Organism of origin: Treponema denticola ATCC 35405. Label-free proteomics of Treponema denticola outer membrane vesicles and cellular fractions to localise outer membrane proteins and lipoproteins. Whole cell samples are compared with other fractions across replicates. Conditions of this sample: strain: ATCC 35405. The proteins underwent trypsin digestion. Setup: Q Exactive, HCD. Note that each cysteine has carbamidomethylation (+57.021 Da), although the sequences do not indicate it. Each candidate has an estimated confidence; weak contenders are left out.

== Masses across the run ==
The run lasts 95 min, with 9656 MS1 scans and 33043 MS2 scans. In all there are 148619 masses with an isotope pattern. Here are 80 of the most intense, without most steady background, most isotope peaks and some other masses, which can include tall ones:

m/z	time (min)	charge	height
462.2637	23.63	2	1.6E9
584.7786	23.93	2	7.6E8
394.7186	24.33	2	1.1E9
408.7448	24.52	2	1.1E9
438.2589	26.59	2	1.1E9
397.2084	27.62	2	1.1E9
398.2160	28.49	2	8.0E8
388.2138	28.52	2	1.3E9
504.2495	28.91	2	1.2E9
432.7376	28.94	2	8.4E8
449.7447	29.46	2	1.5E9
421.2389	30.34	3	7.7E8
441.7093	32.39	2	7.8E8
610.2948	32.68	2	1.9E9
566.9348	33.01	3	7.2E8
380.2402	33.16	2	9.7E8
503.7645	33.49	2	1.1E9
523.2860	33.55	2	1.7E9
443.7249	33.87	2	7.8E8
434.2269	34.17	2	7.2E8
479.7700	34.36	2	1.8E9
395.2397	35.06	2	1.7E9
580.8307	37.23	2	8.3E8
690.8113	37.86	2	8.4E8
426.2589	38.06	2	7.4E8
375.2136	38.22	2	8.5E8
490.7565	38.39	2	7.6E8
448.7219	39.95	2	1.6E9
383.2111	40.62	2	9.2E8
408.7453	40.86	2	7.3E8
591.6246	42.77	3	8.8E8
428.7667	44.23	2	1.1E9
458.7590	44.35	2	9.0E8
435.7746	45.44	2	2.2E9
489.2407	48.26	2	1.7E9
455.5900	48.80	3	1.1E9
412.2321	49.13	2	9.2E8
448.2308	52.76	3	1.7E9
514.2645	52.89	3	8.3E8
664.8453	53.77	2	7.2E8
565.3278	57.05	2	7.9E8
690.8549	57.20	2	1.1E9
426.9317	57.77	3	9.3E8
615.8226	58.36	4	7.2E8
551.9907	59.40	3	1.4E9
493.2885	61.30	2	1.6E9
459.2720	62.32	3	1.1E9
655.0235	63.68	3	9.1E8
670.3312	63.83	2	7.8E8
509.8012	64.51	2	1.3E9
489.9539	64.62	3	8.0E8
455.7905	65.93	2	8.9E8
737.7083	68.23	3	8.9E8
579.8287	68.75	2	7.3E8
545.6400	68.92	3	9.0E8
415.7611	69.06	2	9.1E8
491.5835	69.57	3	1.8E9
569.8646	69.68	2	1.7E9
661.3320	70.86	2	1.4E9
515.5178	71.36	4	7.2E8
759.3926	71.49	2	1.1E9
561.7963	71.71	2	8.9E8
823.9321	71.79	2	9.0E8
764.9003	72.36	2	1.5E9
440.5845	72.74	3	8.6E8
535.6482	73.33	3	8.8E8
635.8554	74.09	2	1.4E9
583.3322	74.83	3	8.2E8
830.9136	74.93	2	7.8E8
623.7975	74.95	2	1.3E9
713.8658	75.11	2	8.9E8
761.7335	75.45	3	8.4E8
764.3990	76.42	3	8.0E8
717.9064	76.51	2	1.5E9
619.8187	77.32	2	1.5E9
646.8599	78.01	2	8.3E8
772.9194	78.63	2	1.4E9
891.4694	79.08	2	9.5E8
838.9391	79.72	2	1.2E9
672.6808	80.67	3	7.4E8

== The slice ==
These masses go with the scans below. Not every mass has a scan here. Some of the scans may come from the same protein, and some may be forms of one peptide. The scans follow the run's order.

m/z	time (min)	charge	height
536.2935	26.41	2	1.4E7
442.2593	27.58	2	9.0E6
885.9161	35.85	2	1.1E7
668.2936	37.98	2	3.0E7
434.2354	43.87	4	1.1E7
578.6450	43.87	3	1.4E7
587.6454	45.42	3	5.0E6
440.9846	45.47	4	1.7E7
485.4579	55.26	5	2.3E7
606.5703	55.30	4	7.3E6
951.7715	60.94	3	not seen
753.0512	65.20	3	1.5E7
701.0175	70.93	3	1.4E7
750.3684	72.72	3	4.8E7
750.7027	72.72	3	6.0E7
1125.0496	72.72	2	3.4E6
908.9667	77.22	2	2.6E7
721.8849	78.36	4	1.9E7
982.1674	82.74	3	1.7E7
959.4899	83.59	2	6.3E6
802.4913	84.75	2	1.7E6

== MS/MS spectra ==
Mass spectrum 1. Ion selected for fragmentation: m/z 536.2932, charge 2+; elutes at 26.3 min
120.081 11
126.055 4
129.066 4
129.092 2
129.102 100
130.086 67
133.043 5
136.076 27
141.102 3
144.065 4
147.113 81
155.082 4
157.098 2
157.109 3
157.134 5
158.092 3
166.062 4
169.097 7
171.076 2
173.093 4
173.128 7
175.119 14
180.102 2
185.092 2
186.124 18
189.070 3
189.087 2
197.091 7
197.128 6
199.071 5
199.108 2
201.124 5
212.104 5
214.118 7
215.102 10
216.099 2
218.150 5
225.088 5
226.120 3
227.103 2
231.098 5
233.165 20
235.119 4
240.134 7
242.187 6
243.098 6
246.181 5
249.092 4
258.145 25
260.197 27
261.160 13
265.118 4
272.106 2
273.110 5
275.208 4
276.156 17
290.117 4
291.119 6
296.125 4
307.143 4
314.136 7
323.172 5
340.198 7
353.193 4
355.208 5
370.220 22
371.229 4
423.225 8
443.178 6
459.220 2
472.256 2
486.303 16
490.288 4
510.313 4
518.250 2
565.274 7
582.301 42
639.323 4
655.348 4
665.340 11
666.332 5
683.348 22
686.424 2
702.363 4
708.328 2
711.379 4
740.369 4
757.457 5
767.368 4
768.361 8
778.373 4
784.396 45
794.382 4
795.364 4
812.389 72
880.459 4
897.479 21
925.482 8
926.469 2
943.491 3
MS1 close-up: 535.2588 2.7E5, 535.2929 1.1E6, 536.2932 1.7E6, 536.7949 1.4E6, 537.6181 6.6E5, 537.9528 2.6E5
What it could be:
#1 NVRPDTELK - 99%
Peaks accounted for: 129.10 (y1-H2O); 130.09 (y1-NH3); 147.11 (y1); 186.12 (a2); 197.09 (b2-NH3); 214.12 (b2); 231.10 (TE internal); 242.19 (y2-H2O); 260.20 (y2); 296.13 (PDT-H2O internal); 314.14 (PDT internal); 353.19 (b3-NH3); 370.22 (b3); 371.23 (y3-H2O); 443.18 (PDTE internal); 490.29 (y4); 565.27 (b5-NH3); 582.30 (b5); 665.34 (b6-H2O); 683.35 (b6); 702.36 (y6); 784.40 (a7); 794.38 (b7-H2O); 795.36 (b7-NH3); 812.39 (b7); 897.48 (a8); 925.48 (b8)

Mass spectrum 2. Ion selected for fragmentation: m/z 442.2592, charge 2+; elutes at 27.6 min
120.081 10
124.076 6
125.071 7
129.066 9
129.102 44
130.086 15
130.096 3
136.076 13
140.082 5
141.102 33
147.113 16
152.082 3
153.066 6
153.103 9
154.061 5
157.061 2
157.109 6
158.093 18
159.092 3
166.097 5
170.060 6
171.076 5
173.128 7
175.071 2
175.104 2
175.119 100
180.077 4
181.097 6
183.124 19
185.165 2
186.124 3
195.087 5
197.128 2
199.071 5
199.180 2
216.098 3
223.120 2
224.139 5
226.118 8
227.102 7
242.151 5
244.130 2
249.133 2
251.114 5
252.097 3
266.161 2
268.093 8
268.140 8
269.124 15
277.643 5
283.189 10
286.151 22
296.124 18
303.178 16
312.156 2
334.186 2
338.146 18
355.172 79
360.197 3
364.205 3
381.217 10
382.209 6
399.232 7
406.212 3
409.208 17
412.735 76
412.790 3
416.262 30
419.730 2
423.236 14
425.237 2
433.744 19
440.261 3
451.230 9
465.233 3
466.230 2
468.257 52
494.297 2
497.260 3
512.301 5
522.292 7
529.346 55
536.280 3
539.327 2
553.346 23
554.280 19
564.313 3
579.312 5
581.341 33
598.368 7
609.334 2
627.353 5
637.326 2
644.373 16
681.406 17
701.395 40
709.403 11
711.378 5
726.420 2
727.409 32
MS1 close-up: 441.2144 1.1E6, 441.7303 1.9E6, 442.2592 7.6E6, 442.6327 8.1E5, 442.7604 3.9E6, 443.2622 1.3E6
What it could be:
#1 [+26.0157]-RGDIIQR - 90%
Peaks accounted for: 157.11 (y1-H2O); 158.09 (y1-NH3); 175.12 (y1); 183.12 (b1); 223.12 (b2-NH3); 226.12 (b4-NH3++); 242.15 (IQ internal); 286.15 (y2-NH3); 303.18 (y2); 338.15 (b3-NH3); 355.17 (b3); 399.23 (y3-NH3); 416.26 (y3); 433.74 (p-NH3++); 440.26 (a4); 451.23 (b4-NH3); 468.26 (b4); 529.35 (y4); 553.35 (a5); 564.31 (b5-NH3); 581.34 (b5); 644.37 (y5); 681.41 (a6); 701.40 (y6); 709.40 (b6)

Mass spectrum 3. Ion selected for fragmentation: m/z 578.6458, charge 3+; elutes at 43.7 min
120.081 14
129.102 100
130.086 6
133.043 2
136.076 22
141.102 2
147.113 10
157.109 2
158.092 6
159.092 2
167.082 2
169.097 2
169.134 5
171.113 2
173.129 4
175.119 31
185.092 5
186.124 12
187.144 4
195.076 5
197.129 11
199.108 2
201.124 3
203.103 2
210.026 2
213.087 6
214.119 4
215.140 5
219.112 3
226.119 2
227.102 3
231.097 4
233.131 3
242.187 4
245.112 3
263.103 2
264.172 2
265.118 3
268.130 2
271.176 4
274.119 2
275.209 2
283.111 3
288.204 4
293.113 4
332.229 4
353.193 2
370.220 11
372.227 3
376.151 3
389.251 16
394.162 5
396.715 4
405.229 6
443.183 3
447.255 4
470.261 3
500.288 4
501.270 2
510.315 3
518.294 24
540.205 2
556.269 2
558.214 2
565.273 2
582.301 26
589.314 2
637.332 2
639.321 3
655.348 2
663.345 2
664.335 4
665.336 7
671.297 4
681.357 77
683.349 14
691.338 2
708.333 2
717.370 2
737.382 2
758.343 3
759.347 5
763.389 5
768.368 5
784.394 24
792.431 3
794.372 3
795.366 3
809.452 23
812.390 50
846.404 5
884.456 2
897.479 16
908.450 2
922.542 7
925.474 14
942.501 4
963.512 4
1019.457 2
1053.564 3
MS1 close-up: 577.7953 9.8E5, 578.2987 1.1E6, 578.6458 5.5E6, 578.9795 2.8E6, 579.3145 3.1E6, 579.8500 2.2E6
Against scan 1, the neutral mass is about 662.34 Da heavier. Shared peaks include that scan's b2, b3, b5, b6, b7 and b8. Moved by the same mass: scan 1's y1 to 809.45 (y6 here), y2 to 922.54 (y7 here).
What it could be:
#1 NVRPDTELKYETLR - 99%
Peaks accounted for: 136.08 (imm Y); 157.11 (y1-H2O); 158.09 (y1-NH3); 175.12 (y1); 185.09 (PD-CO internal); 186.12 (a2); 187.14 (TL-CO internal); 197.13 (TL-H2O internal); 203.10 (TE-CO internal); 213.09 (PD internal); 214.12 (b2); 215.14 (TL internal); 231.10 (TE internal); 242.19 (LK internal); 265.12 (YE-CO internal); 271.18 (y2-NH3); 288.20 (y2); 293.11 (YE internal); 353.19 (b3-NH3); 370.22 (b3); 372.23 (y3-NH3); 376.15 (YET-H2O internal); 389.25 (y3); 394.16 (YET internal); 396.72 (y6-NH3++); 405.23 (y6++); 500.29 (y4-H2O); 501.27 (y4-NH3); 518.29 (y4); 565.27 (b5-NH3); 582.30 (b5); 655.35 (a6); 663.35 (y5-H2O); 664.34 (y5-NH3); 665.34 (b6-H2O); 681.36 (y5); 683.35 (b6); 784.39 (a7); 792.43 (y6-NH3); 795.37 (b7-NH3); 809.45 (y6); 812.39 (b7); 897.48 (a8); 908.45 (b8-NH3); 922.54 (y7); 925.47 (b8); 1053.56 (b9)

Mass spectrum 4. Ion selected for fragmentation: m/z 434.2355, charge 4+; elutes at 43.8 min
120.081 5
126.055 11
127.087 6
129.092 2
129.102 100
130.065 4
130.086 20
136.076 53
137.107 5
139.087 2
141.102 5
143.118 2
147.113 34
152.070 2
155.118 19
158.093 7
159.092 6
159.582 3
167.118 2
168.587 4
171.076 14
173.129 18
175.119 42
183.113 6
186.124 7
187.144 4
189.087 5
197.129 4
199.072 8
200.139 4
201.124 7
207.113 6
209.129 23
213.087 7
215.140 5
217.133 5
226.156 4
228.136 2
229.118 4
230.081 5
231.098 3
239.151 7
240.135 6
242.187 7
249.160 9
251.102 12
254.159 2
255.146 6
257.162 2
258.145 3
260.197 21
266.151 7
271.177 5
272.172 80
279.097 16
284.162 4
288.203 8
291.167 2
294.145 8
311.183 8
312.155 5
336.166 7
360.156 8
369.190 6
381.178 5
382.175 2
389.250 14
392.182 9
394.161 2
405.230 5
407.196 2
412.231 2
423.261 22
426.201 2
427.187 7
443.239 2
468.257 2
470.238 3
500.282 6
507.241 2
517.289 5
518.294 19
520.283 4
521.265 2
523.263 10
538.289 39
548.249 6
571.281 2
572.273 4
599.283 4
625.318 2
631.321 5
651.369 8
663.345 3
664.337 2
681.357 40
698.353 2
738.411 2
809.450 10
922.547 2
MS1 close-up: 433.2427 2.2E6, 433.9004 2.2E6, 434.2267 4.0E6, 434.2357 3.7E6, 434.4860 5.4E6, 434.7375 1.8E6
Same neutral mass as scan 3, in a different charge state and at about the same time. The peaks in common include that scan's y1, y2, y3, y4, y5, y6 and y6++.
What it could be:
#1 NVRPDTELKYETLR - 99%
Peaks accounted for: 136.08 (imm Y); 158.09 (y1-NH3); 175.12 (y1); 186.12 (a2); 271.18 (y2-NH3); 288.20 (y2); 369.19 (RPD internal); 389.25 (y3); 394.16 (YET internal); 405.23 (y6++); 468.26 (VRPD internal); 470.24 (RPDT internal); 500.28 (y4-H2O); 507.24 (YETL internal); 517.29 (y8-H2O++); 518.29 (y4); 663.35 (y5-H2O); 664.34 (y5-NH3); 681.36 (y5); 809.45 (y6)

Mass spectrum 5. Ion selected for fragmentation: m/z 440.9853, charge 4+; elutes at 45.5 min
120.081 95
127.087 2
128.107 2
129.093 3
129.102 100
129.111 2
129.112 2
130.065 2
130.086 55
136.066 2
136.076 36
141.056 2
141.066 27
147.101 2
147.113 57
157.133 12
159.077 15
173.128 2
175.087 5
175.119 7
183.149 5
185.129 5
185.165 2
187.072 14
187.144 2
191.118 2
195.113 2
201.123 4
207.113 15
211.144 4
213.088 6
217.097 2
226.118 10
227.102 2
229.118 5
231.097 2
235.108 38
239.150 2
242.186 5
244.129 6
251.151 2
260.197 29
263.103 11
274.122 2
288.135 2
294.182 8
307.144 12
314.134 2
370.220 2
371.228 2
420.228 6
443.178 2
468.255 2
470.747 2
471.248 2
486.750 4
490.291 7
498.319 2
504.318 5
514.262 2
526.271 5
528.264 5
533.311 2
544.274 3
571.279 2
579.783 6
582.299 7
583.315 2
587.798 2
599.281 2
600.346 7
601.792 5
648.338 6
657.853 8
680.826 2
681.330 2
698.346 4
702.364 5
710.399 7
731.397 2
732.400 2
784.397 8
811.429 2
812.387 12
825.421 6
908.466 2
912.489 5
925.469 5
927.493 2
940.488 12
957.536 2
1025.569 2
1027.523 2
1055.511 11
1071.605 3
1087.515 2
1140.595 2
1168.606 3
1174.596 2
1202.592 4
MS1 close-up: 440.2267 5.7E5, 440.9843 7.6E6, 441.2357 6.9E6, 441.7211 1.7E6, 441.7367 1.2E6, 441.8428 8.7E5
Compared with scan 1, this peptide measures about 689.34 Da heavier. The peaks in common include that scan's y1, y2, y4 and y6.
What it could be:
#1 IADFDKNVRPDTELK - 99%
Peaks accounted for: 120.08 (imm F); 129.10 (y1-H2O); 129.11 (imm R); 130.09 (y1-NH3); 147.11 (y1); 157.13 (a2); 185.13 (b2); 242.19 (y2-H2O); 260.20 (y2); 314.13 (PDT internal); 370.22 (NVR internal); 371.23 (y3-H2O); 443.18 (PDTE internal); 468.26 (VRPD internal); 490.29 (y4); 498.32 (KNVR internal); 526.27 (y13+++); 600.35 (y10++); 657.85 (y11++); 702.36 (y6); 731.40 (y12++); 957.54 (y8)

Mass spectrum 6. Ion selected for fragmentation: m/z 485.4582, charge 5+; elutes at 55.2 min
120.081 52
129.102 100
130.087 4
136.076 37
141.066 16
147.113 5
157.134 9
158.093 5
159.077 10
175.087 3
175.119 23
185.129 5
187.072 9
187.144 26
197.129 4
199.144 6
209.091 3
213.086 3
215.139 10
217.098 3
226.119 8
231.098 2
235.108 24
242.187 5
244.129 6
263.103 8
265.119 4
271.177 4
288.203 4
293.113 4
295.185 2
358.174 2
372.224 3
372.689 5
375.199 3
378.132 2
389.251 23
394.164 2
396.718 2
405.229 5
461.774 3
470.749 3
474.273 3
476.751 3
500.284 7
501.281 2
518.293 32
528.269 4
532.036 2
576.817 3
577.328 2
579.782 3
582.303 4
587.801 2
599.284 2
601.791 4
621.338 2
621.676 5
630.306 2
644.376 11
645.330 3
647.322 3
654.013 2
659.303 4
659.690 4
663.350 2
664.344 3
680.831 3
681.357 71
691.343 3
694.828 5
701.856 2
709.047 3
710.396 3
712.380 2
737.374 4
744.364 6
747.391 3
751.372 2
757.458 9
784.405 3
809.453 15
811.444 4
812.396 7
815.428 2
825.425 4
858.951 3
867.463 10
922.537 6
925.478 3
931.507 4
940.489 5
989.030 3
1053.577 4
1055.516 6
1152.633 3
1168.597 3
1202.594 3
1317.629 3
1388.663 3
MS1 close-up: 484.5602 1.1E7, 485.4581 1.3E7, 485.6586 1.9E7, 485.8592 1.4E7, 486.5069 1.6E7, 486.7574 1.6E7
Compared with scan 5, this peptide measures about 662.34 Da heavier. The peaks in common include scan 5's b2. Shifted by that mass, divided by the ion's charge: that scan's y1 to 809.45 (y6 here), y2 to 922.54 (y7 here), y4 to 1152.63 (y9 here), y10++ to 931.51 (y15++ here), y11++ to 989.03 (y16++ here).
What it could be:
#1 IADFDKNVRPDTELKYETLR - 99%
Peaks accounted for: 120.08 (imm F); 136.08 (imm Y); 157.13 (a2); 158.09 (y1-NH3); 159.08 (AD-CO internal); 175.12 (y1); 185.13 (b2); 187.07 (AD internal); 187.14 (TL-CO internal); 197.13 (TL-H2O internal); 213.09 (PD internal); 215.14 (TL internal); 231.10 (TE internal); 235.11 (DF-CO internal); 242.19 (LK internal); 244.13 (DK internal); 263.10 (DF internal); 265.12 (YE-CO internal); 271.18 (y2-NH3); 288.20 (y2); 293.11 (YE internal); 358.17 (DKN internal); 372.22 (y3-NH3); 378.13 (DFD internal); 389.25 (y3); 394.16 (YET internal); 396.72 (y6-NH3++); 405.23 (y6++); 461.77 (y7++); 500.28 (y4-H2O); 518.29 (y4); 576.82 (y9++); 621.34 (y15+++); 621.68 (y15+++ isotope); 659.69 (y16+++); 663.35 (y5-H2O); 681.36 (y5); 751.37 (b13++); 809.45 (y6); 858.95 (y14-NH3++); 867.46 (y14++); 922.54 (y7); 931.51 (y15++); 989.03 (y16++); 1152.63 (y9)

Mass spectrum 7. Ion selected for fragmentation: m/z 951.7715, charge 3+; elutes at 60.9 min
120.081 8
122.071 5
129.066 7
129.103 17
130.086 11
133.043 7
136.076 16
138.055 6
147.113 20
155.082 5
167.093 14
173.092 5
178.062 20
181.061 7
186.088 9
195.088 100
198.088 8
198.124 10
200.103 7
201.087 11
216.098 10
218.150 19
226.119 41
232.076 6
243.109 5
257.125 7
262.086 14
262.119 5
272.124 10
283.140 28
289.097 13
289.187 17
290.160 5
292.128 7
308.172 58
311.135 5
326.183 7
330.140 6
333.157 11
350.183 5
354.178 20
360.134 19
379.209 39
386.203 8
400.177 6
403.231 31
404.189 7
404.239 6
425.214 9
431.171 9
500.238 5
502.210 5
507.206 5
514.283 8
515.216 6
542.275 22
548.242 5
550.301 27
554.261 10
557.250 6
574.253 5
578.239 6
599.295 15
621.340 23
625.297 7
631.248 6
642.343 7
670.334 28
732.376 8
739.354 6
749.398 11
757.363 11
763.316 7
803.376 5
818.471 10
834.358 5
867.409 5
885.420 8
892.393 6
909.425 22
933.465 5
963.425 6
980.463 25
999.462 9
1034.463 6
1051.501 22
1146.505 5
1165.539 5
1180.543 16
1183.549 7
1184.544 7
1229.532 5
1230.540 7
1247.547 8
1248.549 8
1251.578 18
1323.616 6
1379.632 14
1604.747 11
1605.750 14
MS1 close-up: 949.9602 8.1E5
What it could be:
#1 GHIAYGASQNM[+15.9949]TPQGAAEAACQAFNAAK picked at isotope +2 - 98%
Peaks accounted for: 120.08 (imm F); 129.07 (GA internal); 129.10 (y1-H2O); 130.09 (y1-NH3); 133.04 (imm C(cam)); 136.08 (imm Y); 147.11 (y1); 167.09 (a2); 173.09 (AE-CO internal); 186.09 (QG internal); 195.09 (b2); 198.09 (SQ-H2O internal); 198.12 (PQ-CO internal); 200.10 (QA internal); 201.09 (AE internal); 216.10 (SQ internal); 218.15 (y2); 226.12 (PQ internal); 232.08 (AC internal); 243.11 (QN internal); 257.13 (QGA internal); 262.09 (NM[+15.9949] internal); 262.12 (FN internal); 272.12 (AAE internal); 283.14 (PQG internal); 289.10 (CQ internal); 289.19 (y3); 290.16 (b3-H2O); 292.13 (AYG internal); 308.17 (b3); 330.14 (SQN internal); 333.16 (AFN internal); 354.18 (PQGA internal); 360.13 (ACQ internal); 379.21 (b4); 386.20 (y4-NH3); 403.23 (y4); 425.21 (PQGAA internal); 431.17 (AACQ internal); 500.24 (b10++); 507.21 (CQAF internal); 542.28 (b5); 550.30 (y5); 554.26 (PQGAAE internal); 599.30 (b6); 621.34 (y6); 670.33 (b7); 732.38 (y7-NH3); 739.35 (b8-H2O); 749.40 (y7); 757.36 (b8); 867.41 (b9-H2O); 885.42 (b9); 892.39 (y8-NH3); 909.43 (y8); 980.46 (y9); 999.46 (b10); 1034.46 (y10-NH3); 1051.50 (y10); 1146.51 (b11); 1180.54 (y11); 1183.55 (b12-CH4SO); 1184.54 (b12-CH4SO isotope); 1229.53 (b12-H2O); 1230.54 (b12-H2O isotope); 1247.55 (b12); 1248.55 (b12 isotope); 1251.58 (y12); 1379.63 (y14); 1604.75 (y16); 1605.75 (y16 isotope)

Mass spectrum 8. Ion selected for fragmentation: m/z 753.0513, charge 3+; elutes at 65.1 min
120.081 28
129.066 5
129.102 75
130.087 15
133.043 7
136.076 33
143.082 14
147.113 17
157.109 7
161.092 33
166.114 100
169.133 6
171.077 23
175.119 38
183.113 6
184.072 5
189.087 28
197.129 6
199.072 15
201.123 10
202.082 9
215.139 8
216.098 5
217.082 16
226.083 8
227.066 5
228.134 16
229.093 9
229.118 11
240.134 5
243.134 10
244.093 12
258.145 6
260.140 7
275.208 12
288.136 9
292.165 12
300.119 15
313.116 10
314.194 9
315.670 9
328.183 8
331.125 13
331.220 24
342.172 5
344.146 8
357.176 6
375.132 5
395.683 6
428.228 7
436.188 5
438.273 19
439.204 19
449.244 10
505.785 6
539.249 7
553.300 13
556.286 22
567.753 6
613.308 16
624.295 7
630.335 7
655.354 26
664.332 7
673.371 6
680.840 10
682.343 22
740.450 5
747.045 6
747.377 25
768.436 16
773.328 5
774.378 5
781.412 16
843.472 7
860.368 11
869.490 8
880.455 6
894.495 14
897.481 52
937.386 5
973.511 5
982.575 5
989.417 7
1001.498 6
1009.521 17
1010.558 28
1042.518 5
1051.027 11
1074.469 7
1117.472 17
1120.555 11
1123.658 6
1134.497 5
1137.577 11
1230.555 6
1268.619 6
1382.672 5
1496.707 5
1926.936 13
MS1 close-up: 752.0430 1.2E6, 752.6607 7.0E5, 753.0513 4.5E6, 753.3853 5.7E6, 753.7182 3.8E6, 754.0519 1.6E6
What it could be:
#1 RVGNEVIELLGAESCPSDRR - 99%
Peaks accounted for: 120.08 (b2-NH3++); 129.07 (GA internal); 133.04 (imm C(cam)); 157.11 (y1-H2O); 166.11 (y2++); 175.12 (y1); 189.09 (ES-CO internal); 199.07 (ES-H2O internal); 201.12 (EV-CO internal); 215.14 (IE-CO internal); 216.10 (NE-CO internal); 217.08 (ES internal); 226.08 (NE-H2O internal); 229.12 (EV internal); 243.13 (IE internal); 244.09 (NE internal); 300.12 (PSD internal); 314.19 (y2-NH3); 315.67 (y5++); 328.18 (b6++); 331.22 (y2); 395.68 (y6++); 439.20 (y7++); 449.24 (b8++); 505.79 (b9++); 539.25 (y9++); 556.29 (b5); 567.75 (y10++); 613.31 (y5-NH3); 624.30 (y11++); 630.34 (y5); 655.35 (b6); 680.84 (y12++); 747.05 (p-H2O+++); 747.38 (p-NH3+++); 768.44 (b7); 773.33 (y6-NH3); 860.37 (y7-NH3); 869.49 (a8); 880.46 (b8-NH3); 897.48 (b8); 982.58 (a9); 989.42 (y8-NH3); 1001.50 (y18++); 1010.56 (b9); 1042.52 (y19-NH3++); 1051.03 (y19++); 1117.47 (y10-NH3); 1123.66 (b10); 1134.50 (y10); 1230.56 (y11-NH3); 1926.94 (b18)

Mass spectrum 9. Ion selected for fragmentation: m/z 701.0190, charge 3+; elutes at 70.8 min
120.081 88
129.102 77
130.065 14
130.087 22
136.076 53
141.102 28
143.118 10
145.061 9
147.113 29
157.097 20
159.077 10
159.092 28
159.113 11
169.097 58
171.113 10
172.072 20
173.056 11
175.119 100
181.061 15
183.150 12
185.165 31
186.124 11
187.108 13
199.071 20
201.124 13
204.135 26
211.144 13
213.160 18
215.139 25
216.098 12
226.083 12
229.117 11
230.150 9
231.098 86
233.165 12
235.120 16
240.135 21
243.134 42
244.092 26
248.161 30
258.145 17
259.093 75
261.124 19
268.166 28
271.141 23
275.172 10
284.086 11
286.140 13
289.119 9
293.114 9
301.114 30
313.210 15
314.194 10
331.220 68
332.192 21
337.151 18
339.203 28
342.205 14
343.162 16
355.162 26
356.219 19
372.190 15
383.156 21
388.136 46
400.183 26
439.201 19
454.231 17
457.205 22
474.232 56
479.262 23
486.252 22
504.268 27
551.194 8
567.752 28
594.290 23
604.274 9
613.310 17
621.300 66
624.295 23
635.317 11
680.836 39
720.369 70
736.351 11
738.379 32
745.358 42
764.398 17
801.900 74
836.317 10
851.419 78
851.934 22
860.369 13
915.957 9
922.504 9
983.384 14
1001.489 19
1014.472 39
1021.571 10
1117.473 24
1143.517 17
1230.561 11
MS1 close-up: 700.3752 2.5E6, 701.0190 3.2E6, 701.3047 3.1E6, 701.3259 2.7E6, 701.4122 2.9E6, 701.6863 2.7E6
Relative to scan 8, the neutral mass is about 156.10 Da lighter. Shared peaks include scan 8's y1, y2, y7++, y10++, y11++, y12++ and y18++. Moved by the same mass: that scan's b5 to 400.18 (b4 here).
What it could be:
#1 VGNEVIELLGAESCPSDRR - 99%
Peaks accounted for: 129.10 (a2); 157.10 (b2); 175.12 (y1); 271.14 (b3); 301.11 (GNE internal); 313.21 (y2-H2O); 314.19 (y2-NH3); 331.22 (y2); 342.21 (EVI internal); 343.16 (NEV internal); 356.22 (IEL internal); 372.19 (a4); 383.16 (b4-NH3); 400.18 (b4); 439.20 (y7++); 567.75 (y10++); 613.31 (y5-NH3); 624.30 (y11++); 680.84 (y12++); 736.35 (y13-H2O++); 745.36 (y13++); 801.90 (y14++); 860.37 (y7-NH3); 915.96 (y16++); 1001.49 (y18++); 1117.47 (y10-NH3); 1230.56 (y11-NH3)

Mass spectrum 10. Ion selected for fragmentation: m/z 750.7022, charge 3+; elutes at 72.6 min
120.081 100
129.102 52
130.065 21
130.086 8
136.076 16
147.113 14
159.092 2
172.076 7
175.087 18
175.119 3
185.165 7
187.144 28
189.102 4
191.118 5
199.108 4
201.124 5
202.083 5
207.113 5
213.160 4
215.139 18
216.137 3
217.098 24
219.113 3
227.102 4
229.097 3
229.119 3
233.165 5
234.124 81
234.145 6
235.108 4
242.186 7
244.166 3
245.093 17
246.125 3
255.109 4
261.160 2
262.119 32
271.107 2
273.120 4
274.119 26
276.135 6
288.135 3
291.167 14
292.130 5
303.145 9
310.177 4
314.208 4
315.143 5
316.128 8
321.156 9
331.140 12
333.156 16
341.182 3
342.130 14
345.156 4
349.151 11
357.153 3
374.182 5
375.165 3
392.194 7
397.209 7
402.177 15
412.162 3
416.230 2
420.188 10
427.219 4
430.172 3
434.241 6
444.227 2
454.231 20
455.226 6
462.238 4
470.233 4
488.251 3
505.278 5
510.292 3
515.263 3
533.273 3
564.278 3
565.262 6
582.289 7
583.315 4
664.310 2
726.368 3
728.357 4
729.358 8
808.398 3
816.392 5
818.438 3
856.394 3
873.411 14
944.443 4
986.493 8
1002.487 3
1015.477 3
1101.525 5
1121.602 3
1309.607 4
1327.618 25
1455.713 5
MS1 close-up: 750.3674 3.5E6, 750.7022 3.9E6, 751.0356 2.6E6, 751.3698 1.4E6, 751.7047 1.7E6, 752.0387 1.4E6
What it could be:
#1 NFAGGSFIKPEDIGSFQYGSK picked at isotope +1 - 99%
Peaks accounted for: 120.08 (imm F); 129.10 (y1-H2O); 130.09 (y1-NH3); 136.08 (imm Y); 147.11 (y1); 191.12 (FA-CO internal); 199.11 (PE-CO internal); 201.12 (DI-CO internal); 202.08 (GGS internal); 207.11 (SF-CO internal); 216.14 (y2-H2O); 217.10 (SF-H2O internal); 219.11 (FA internal); 227.10 (PE internal); 229.12 (DI internal); 233.17 (FI-CO internal); 234.12 (a2); 234.15 (y2); 235.11 (SF internal); 242.19 (IK internal); 245.09 (b2-NH3); 261.16 (FI internal); 262.12 (b2); 273.12 (AGGS internal); 276.14 (FQ internal); 291.17 (y3); 292.13 (QY internal); 315.14 (b3-H2O); 316.13 (b3-NH3); 333.16 (b3); 342.13 (PED internal); 349.15 (QYG internal); 420.19 (GSFQ internal); 430.17 (b5-NH3); 454.23 (y4); 564.28 (y5-H2O); 565.26 (y5-NH3); 582.29 (y5); 664.31 (y12++); 728.36 (y13++); 729.36 (y6); 816.39 (y7); 873.41 (y8); 986.49 (y9); 1101.53 (y10); 1309.61 (y12-H2O); 1327.62 (y12); 1455.71 (y13)

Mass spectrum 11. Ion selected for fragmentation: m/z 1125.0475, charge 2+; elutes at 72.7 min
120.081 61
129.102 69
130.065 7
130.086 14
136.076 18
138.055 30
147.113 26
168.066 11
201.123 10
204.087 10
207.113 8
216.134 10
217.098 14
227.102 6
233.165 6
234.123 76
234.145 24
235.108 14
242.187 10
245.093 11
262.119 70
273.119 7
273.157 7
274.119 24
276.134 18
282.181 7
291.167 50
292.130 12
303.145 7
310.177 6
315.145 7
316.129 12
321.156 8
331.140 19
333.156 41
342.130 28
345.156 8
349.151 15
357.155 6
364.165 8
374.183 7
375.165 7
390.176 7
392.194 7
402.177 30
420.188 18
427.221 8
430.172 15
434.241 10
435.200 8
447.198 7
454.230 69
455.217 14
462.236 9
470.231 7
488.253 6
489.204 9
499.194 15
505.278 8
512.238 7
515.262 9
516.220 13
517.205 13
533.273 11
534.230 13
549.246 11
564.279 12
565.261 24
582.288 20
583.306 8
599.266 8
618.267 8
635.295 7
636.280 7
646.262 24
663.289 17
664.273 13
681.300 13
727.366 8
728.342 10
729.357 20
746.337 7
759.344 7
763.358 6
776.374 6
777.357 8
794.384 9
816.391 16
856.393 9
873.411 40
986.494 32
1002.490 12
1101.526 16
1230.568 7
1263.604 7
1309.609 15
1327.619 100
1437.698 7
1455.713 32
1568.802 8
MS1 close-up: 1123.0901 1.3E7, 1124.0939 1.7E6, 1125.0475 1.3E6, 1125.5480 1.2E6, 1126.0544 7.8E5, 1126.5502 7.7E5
What it could be:
#1 NFAGGSFIKPEDIGSFQYGSK - 99%
Peaks accounted for: 120.08 (imm F); 129.10 (y1-H2O); 130.09 (y1-NH3); 136.08 (imm Y); 147.11 (y1); 207.11 (SF-CO internal); 216.13 (y2-H2O); 217.10 (SF-H2O internal); 227.10 (PE internal); 234.12 (a2); 234.15 (y2); 235.11 (SF internal); 242.19 (IK internal); 245.09 (b2-NH3); 262.12 (b2); 273.12 (AGGS internal); 273.16 (y3-H2O); 276.13 (FQ internal); 291.17 (y3); 292.13 (QY internal); 315.15 (b3-H2O); 316.13 (b3-NH3); 333.16 (b3); 342.13 (PED internal); 349.15 (QYG internal); 390.18 (b4); 420.19 (GSFQ internal); 430.17 (b5-NH3); 447.20 (b5); 454.23 (y4); 455.22 (PEDI internal); 512.24 (PEDIG internal); 516.22 (b6-H2O); 517.21 (b6-NH3); 534.23 (b6); 564.28 (y5-H2O); 565.26 (y5-NH3); 582.29 (y5); 599.27 (PEDIGS internal); 663.29 (b7-H2O); 664.27 (b7-NH3); 681.30 (b7); 729.36 (y6); 776.37 (b8-H2O); 777.36 (b8-NH3); 794.38 (b8); 816.39 (y7); 856.39 (y8-NH3); 873.41 (y8); 986.49 (y9); 1101.53 (y10); 1230.57 (y11); 1263.60 (b12); 1309.61 (y12-H2O); 1327.62 (y12); 1437.70 (y13-H2O); 1455.71 (y13); 1568.80 (y14)

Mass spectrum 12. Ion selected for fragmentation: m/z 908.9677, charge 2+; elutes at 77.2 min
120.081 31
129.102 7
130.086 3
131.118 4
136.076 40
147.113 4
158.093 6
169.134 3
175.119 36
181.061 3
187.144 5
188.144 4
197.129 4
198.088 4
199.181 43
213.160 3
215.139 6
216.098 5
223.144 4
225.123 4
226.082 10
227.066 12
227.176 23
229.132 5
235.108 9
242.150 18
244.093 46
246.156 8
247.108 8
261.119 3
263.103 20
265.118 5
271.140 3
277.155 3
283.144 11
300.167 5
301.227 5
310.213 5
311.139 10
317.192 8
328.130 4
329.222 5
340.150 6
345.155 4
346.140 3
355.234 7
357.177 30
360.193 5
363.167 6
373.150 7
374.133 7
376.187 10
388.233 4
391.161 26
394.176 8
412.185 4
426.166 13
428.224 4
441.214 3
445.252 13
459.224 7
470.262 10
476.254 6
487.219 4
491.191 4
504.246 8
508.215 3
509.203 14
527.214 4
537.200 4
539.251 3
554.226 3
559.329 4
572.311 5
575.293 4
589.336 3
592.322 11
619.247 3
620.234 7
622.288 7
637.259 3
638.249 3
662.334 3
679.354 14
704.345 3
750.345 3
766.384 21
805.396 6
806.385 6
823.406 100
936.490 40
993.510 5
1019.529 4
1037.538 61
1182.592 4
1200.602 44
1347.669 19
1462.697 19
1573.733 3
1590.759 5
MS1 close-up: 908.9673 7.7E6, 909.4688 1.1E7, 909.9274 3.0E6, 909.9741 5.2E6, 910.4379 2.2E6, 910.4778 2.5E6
What it could be:
#1 ILQDFYTIGSSFGAAAR - 99%
Peaks accounted for: 120.08 (imm F); 136.08 (imm Y); 158.09 (y1-NH3); 175.12 (y1); 187.14 (TI-CO internal); 197.13 (TI-H2O internal); 199.18 (a2); 215.14 (TI internal); 216.10 (QD-CO internal); 227.18 (b2); 229.13 (y2-NH3); 235.11 (SF internal); 242.15 (LQ internal); 244.09 (QD internal); 246.16 (y2); 247.11 (YT-H2O internal); 263.10 (DF internal); 265.12 (YT internal); 271.14 (GAAA internal); 283.14 (FY-CO internal); 300.17 (y3-NH3); 311.14 (FY internal); 317.19 (y3); 355.23 (b3); 357.18 (LQD internal); 363.17 (SFGA internal); 388.23 (y4); 391.16 (QDF internal); 394.18 (FYT-H2O internal); 412.19 (FYT internal); 426.17 (DFY internal); 428.22 (y5-NH3); 445.25 (y5); 470.26 (b4); 504.25 (LQDF internal); 527.21 (DFYT internal); 554.23 (QDFY internal); 575.29 (y6-NH3); 592.32 (y6); 679.35 (y7); 766.38 (y8); 805.40 (y9-H2O); 806.39 (y9-NH3); 823.41 (y9); 936.49 (y10); 1019.53 (y11-H2O); 1037.54 (y11); 1182.59 (y12-H2O); 1200.60 (y12); 1347.67 (y13); 1462.70 (y14); 1573.73 (y15-NH3); 1590.76 (y15)

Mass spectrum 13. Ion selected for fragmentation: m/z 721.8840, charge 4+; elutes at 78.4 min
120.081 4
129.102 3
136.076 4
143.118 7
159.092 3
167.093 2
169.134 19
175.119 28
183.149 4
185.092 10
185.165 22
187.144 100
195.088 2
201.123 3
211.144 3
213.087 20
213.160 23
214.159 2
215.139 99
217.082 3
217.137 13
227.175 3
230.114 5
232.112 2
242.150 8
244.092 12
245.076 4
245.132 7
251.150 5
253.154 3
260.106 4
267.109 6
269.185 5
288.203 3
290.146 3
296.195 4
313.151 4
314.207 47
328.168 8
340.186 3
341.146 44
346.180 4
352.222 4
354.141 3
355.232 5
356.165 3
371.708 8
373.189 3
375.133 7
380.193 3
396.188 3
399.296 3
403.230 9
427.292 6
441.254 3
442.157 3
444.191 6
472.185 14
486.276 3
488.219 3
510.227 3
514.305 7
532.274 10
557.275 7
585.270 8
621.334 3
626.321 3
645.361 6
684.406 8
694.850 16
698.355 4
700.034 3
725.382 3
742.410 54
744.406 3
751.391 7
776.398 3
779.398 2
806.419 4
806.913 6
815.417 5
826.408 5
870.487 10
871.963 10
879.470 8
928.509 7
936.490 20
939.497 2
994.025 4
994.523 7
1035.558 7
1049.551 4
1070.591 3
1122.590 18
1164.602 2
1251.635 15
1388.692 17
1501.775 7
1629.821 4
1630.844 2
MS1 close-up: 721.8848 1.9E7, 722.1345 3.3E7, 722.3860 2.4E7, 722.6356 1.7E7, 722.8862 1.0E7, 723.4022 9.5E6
What it could be:
#1 TLVLMPDQMLLQIHESVGHPLEIDR - 99%
Peaks accounted for: 167.09 (GH-CO internal); 175.12 (y1); 183.15 (PL-CO internal); 185.09 (PD-CO internal); 185.17 (LV-CO internal); 187.14 (a2); 195.09 (GH internal); 211.14 (PL internal); 213.09 (PD internal); 213.16 (LV internal); 215.14 (b2); 217.08 (ES internal); 217.14 (LM-CO internal); 227.18 (LL internal); 232.11 (QM-CO internal); 242.15 (LQ internal); 244.09 (DQ internal); 245.13 (LM internal); 251.15 (IH internal); 260.11 (QM internal); 267.11 (HE internal); 290.15 (y2); 296.20 (b3-H2O); 314.21 (b3); 340.19 (PLE internal); 341.15 (PDQ internal); 354.14 (HES internal); 355.23 (LLQ internal); 371.71 (y6++); 373.19 (QML internal); 375.13 (DQM internal); 380.19 (IHE internal); 399.30 (a4); 403.23 (y3); 427.29 (b4); 441.25 (VLMP internal); 472.19 (MPDQ internal); 486.28 (QMLL internal); 488.22 (DQML internal); 532.27 (y4); 585.27 (PDQML internal); 626.32 (y11++); 645.36 (y5); 694.85 (y12++); 698.36 (PDQMLL internal); 725.38 (y6-NH3); 742.41 (y6); 751.39 (y13++); 776.40 (y20+++); 806.42 (y14-H2O++); 806.91 (y14-NH3++); 815.42 (y14++); 871.96 (y15++); 879.47 (y7); 928.51 (y16++); 936.49 (y8); 994.03 (y17++); 994.52 (b18-H2O++); 1035.56 (y9); 1122.59 (y10); 1251.64 (y11); 1388.69 (y12); 1501.78 (y13); 1629.82 (y14)

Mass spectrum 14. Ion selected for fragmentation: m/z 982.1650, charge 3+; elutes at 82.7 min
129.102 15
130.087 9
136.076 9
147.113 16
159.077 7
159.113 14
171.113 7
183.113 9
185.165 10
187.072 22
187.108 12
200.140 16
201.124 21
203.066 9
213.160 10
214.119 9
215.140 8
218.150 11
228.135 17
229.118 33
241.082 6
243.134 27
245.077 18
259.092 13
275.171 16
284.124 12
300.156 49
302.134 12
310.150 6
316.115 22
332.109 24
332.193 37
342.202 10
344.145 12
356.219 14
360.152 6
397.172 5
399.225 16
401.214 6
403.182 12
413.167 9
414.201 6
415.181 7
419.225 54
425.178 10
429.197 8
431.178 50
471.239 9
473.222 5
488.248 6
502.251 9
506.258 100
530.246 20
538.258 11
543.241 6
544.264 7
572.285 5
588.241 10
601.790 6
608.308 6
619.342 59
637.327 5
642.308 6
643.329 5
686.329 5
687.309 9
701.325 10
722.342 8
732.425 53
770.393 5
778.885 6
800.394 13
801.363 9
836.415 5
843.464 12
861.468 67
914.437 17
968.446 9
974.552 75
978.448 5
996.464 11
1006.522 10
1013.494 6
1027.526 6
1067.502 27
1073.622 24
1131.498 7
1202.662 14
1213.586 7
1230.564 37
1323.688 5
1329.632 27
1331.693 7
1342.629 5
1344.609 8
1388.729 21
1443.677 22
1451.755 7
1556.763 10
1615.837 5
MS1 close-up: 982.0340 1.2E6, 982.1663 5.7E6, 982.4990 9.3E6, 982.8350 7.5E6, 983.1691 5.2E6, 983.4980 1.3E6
What it could be:
#1 VSDEVIDTHAYVNLGEEVIELLSSGGAK - 99%
Peaks accounted for: 129.10 (y1-H2O); 130.09 (y1-NH3); 136.08 (imm Y); 147.11 (y1); 159.08 (GE-CO internal); 159.11 (a2); 171.11 (LG internal); 185.17 (VI-CO internal); 187.07 (GE internal); 187.11 (b2); 200.14 (y2-H2O); 201.12 (y2-NH3); 203.07 (SD internal); 213.16 (VI internal); 214.12 (VN internal); 215.14 (IE-CO internal); 218.15 (y2); 228.14 (NL internal); 241.08 (EE-H2O internal); 243.13 (IE internal); 245.08 (DE internal); 259.09 (EE internal); 275.17 (y3); 284.12 (b3-H2O); 302.13 (b3); 310.15 (THA internal); 316.12 (GEE internal); 332.11 (SDE internal); 332.19 (y4); 342.20 (EVI internal); 344.15 (DEV internal); 356.22 (IEL internal); 401.21 (y5-H2O); 403.18 (a4); 413.17 (b4-H2O); 414.20 (NLGE internal); 415.18 (GEEV internal); 419.23 (y5); 425.18 (DTHA internal); 429.20 (LGEE internal); 431.18 (b4); 488.25 (y6-H2O); 502.25 (a5); 506.26 (y6); 530.25 (b5); 619.34 (y7); 643.33 (b6); 722.34 (b13++); 732.43 (y8); 778.89 (b14++); 843.46 (y9-H2O); 861.47 (y9); 974.55 (y10); 978.45 (b9-H2O); 996.46 (b9); 1067.50 (b10); 1073.62 (y11); 1202.66 (y12); 1230.56 (b11); 1329.63 (b12); 1388.73 (y14); 1443.68 (b13); 1556.76 (b14)
Probably co-isolated: DIAVIGAGFIGIEVAENFK [z=2] - 229.12 (b2); 300.16 (b3); 399.23 (b4); 608.31 (y5); 836.42 (y7); 1006.52 (y9); 1323.69 (y12); 1451.76 (y14)

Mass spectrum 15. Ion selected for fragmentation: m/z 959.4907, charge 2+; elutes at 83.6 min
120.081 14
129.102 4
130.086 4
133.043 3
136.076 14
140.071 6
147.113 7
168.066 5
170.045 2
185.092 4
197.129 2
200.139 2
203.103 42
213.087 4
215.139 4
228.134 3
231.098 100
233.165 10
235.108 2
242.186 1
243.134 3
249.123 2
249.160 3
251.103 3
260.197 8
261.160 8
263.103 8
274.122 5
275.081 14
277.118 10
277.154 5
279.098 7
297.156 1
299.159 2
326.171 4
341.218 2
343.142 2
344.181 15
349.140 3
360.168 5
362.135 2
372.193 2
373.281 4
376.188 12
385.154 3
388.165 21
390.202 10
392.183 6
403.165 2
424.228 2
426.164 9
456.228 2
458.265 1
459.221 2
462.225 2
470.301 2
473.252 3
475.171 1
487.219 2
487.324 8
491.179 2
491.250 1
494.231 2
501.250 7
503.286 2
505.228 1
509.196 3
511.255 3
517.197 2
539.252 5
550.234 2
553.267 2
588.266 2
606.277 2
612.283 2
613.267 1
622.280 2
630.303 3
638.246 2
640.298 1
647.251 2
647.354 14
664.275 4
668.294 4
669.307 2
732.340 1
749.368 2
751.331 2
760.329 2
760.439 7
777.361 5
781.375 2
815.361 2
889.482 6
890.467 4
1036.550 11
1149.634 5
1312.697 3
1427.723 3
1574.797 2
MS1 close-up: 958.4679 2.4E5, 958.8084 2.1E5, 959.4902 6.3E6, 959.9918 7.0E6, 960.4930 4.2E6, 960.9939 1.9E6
What it could be:
#1 TEIFDYLFEICNILK - 99%
Peaks accounted for: 120.08 (imm F); 129.10 (y1-H2O); 130.09 (y1-NH3); 133.04 (imm C(cam)); 136.08 (imm Y); 147.11 (y1); 200.14 (NI-CO internal); 203.10 (a2); 213.09 (b2-H2O); 215.14 (EI-CO internal); 228.13 (NI internal); 231.10 (b2); 233.17 (IF-CO internal); 235.11 (FD-CO internal); 242.19 (y2-H2O); 243.13 (EI internal); 249.12 (FE-CO internal); 249.16 (YL-CO internal); 251.10 (DY-CO internal); 260.20 (y2); 261.16 (IF internal); 263.10 (FD internal); 274.12 (IC internal); 275.08 (CN internal); 277.12 (FE internal); 277.15 (YL internal); 279.10 (DY internal); 326.17 (b3-H2O); 341.22 (NIL internal); 344.18 (b3); 372.19 (EIF-H2O internal); 373.28 (y3); 376.19 (IFD internal); 385.15 (EIC-H2O internal); 388.17 (ICN internal); 390.20 (EIF internal); 392.18 (DYL internal); 403.17 (EIC internal); 426.16 (FDY internal); 470.30 (y4-NH3); 487.32 (y4); 491.25 (b4); 501.25 (ICNI internal); 503.29 (LFEI internal); 505.23 (EIFD internal); 539.25 (IFDY internal); 550.23 (FEIC internal); 553.27 (YLFE internal); 588.27 (b5-H2O); 606.28 (b5); 647.35 (y5); 751.33 (b6-H2O); 760.44 (y6); 889.48 (y7); 1036.55 (y8); 1149.63 (y9); 1312.70 (y10); 1427.72 (y11); 1574.80 (y12)

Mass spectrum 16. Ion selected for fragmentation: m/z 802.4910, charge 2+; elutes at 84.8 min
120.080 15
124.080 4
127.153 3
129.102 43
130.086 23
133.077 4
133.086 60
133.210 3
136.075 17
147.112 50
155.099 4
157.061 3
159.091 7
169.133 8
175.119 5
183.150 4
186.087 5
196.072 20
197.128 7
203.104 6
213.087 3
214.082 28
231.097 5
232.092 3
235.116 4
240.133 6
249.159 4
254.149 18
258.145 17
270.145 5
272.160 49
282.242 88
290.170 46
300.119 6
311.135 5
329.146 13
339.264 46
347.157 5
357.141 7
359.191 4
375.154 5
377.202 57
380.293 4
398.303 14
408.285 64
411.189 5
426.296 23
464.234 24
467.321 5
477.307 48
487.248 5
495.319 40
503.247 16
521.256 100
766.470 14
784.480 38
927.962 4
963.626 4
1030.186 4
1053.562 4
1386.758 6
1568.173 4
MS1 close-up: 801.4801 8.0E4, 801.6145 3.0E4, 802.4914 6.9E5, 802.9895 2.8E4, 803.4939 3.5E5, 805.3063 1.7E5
What it could be: no peptide assigned

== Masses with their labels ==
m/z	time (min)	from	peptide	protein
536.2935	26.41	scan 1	NVRPDTELK	TldD/PmbA family protein (Q73JL2)
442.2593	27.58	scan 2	[+26.0157]-RGDIIQR	TldD/PmbA family protein (Q73JL2)
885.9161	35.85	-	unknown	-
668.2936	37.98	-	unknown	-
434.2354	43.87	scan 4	NVRPDTELKYETLR	TldD/PmbA family protein (Q73JL2)
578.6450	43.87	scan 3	NVRPDTELKYETLR	TldD/PmbA family protein (Q73JL2)
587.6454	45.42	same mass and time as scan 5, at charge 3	IADFDKNVRPDTELK	TldD/PmbA family protein (Q73JL2)
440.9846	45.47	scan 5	IADFDKNVRPDTELK	TldD/PmbA family protein (Q73JL2)
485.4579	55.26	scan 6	IADFDKNVRPDTELKYETLR	TldD/PmbA family protein (Q73JL2)
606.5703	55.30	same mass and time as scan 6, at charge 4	IADFDKNVRPDTELKYETLR	TldD/PmbA family protein (Q73JL2)
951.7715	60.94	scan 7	GHIAYGASQNM[+15.9949]TPQGAAEAACQAFNAAK picked at isotope +2	TldD/PmbA family protein (Q73JL2)
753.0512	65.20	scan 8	RVGNEVIELLGAESCPSDRR	TldD/PmbA family protein (Q73JL2)
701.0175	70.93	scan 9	VGNEVIELLGAESCPSDRR	TldD/PmbA family protein (Q73JL2)
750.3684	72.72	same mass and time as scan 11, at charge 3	NFAGGSFIKPEDIGSFQYGSK	TldD/PmbA family protein (Q73JL2)
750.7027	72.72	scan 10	NFAGGSFIKPEDIGSFQYGSK picked at isotope +1	TldD/PmbA family protein (Q73JL2)
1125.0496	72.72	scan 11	NFAGGSFIKPEDIGSFQYGSK	TldD/PmbA family protein (Q73JL2)
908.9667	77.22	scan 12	ILQDFYTIGSSFGAAAR	TldD/PmbA family protein (Q73JL2)
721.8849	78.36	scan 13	TLVLMPDQMLLQIHESVGHPLEIDR	TldD/PmbA family protein (Q73JL2)
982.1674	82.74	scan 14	VSDEVIDTHAYVNLGEEVIELLSSGGAK	TldD/PmbA family protein (Q73JL2)
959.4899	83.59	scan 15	TEIFDYLFEICNILK	TldD/PmbA family protein (Q73JL2)
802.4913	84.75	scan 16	unknown	-

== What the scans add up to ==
- Scans 1, 2, 3, 4, 5, 6, 7, 8, 9, 10, 11, 12, 13, 14 and 15: 13 peptides of TldD/PmbA family protein (TDE_2406, Q73JL2). These scans cover residues 60-87, 94-113, 122-188, 217-261 and 268-288 of its 488 residues.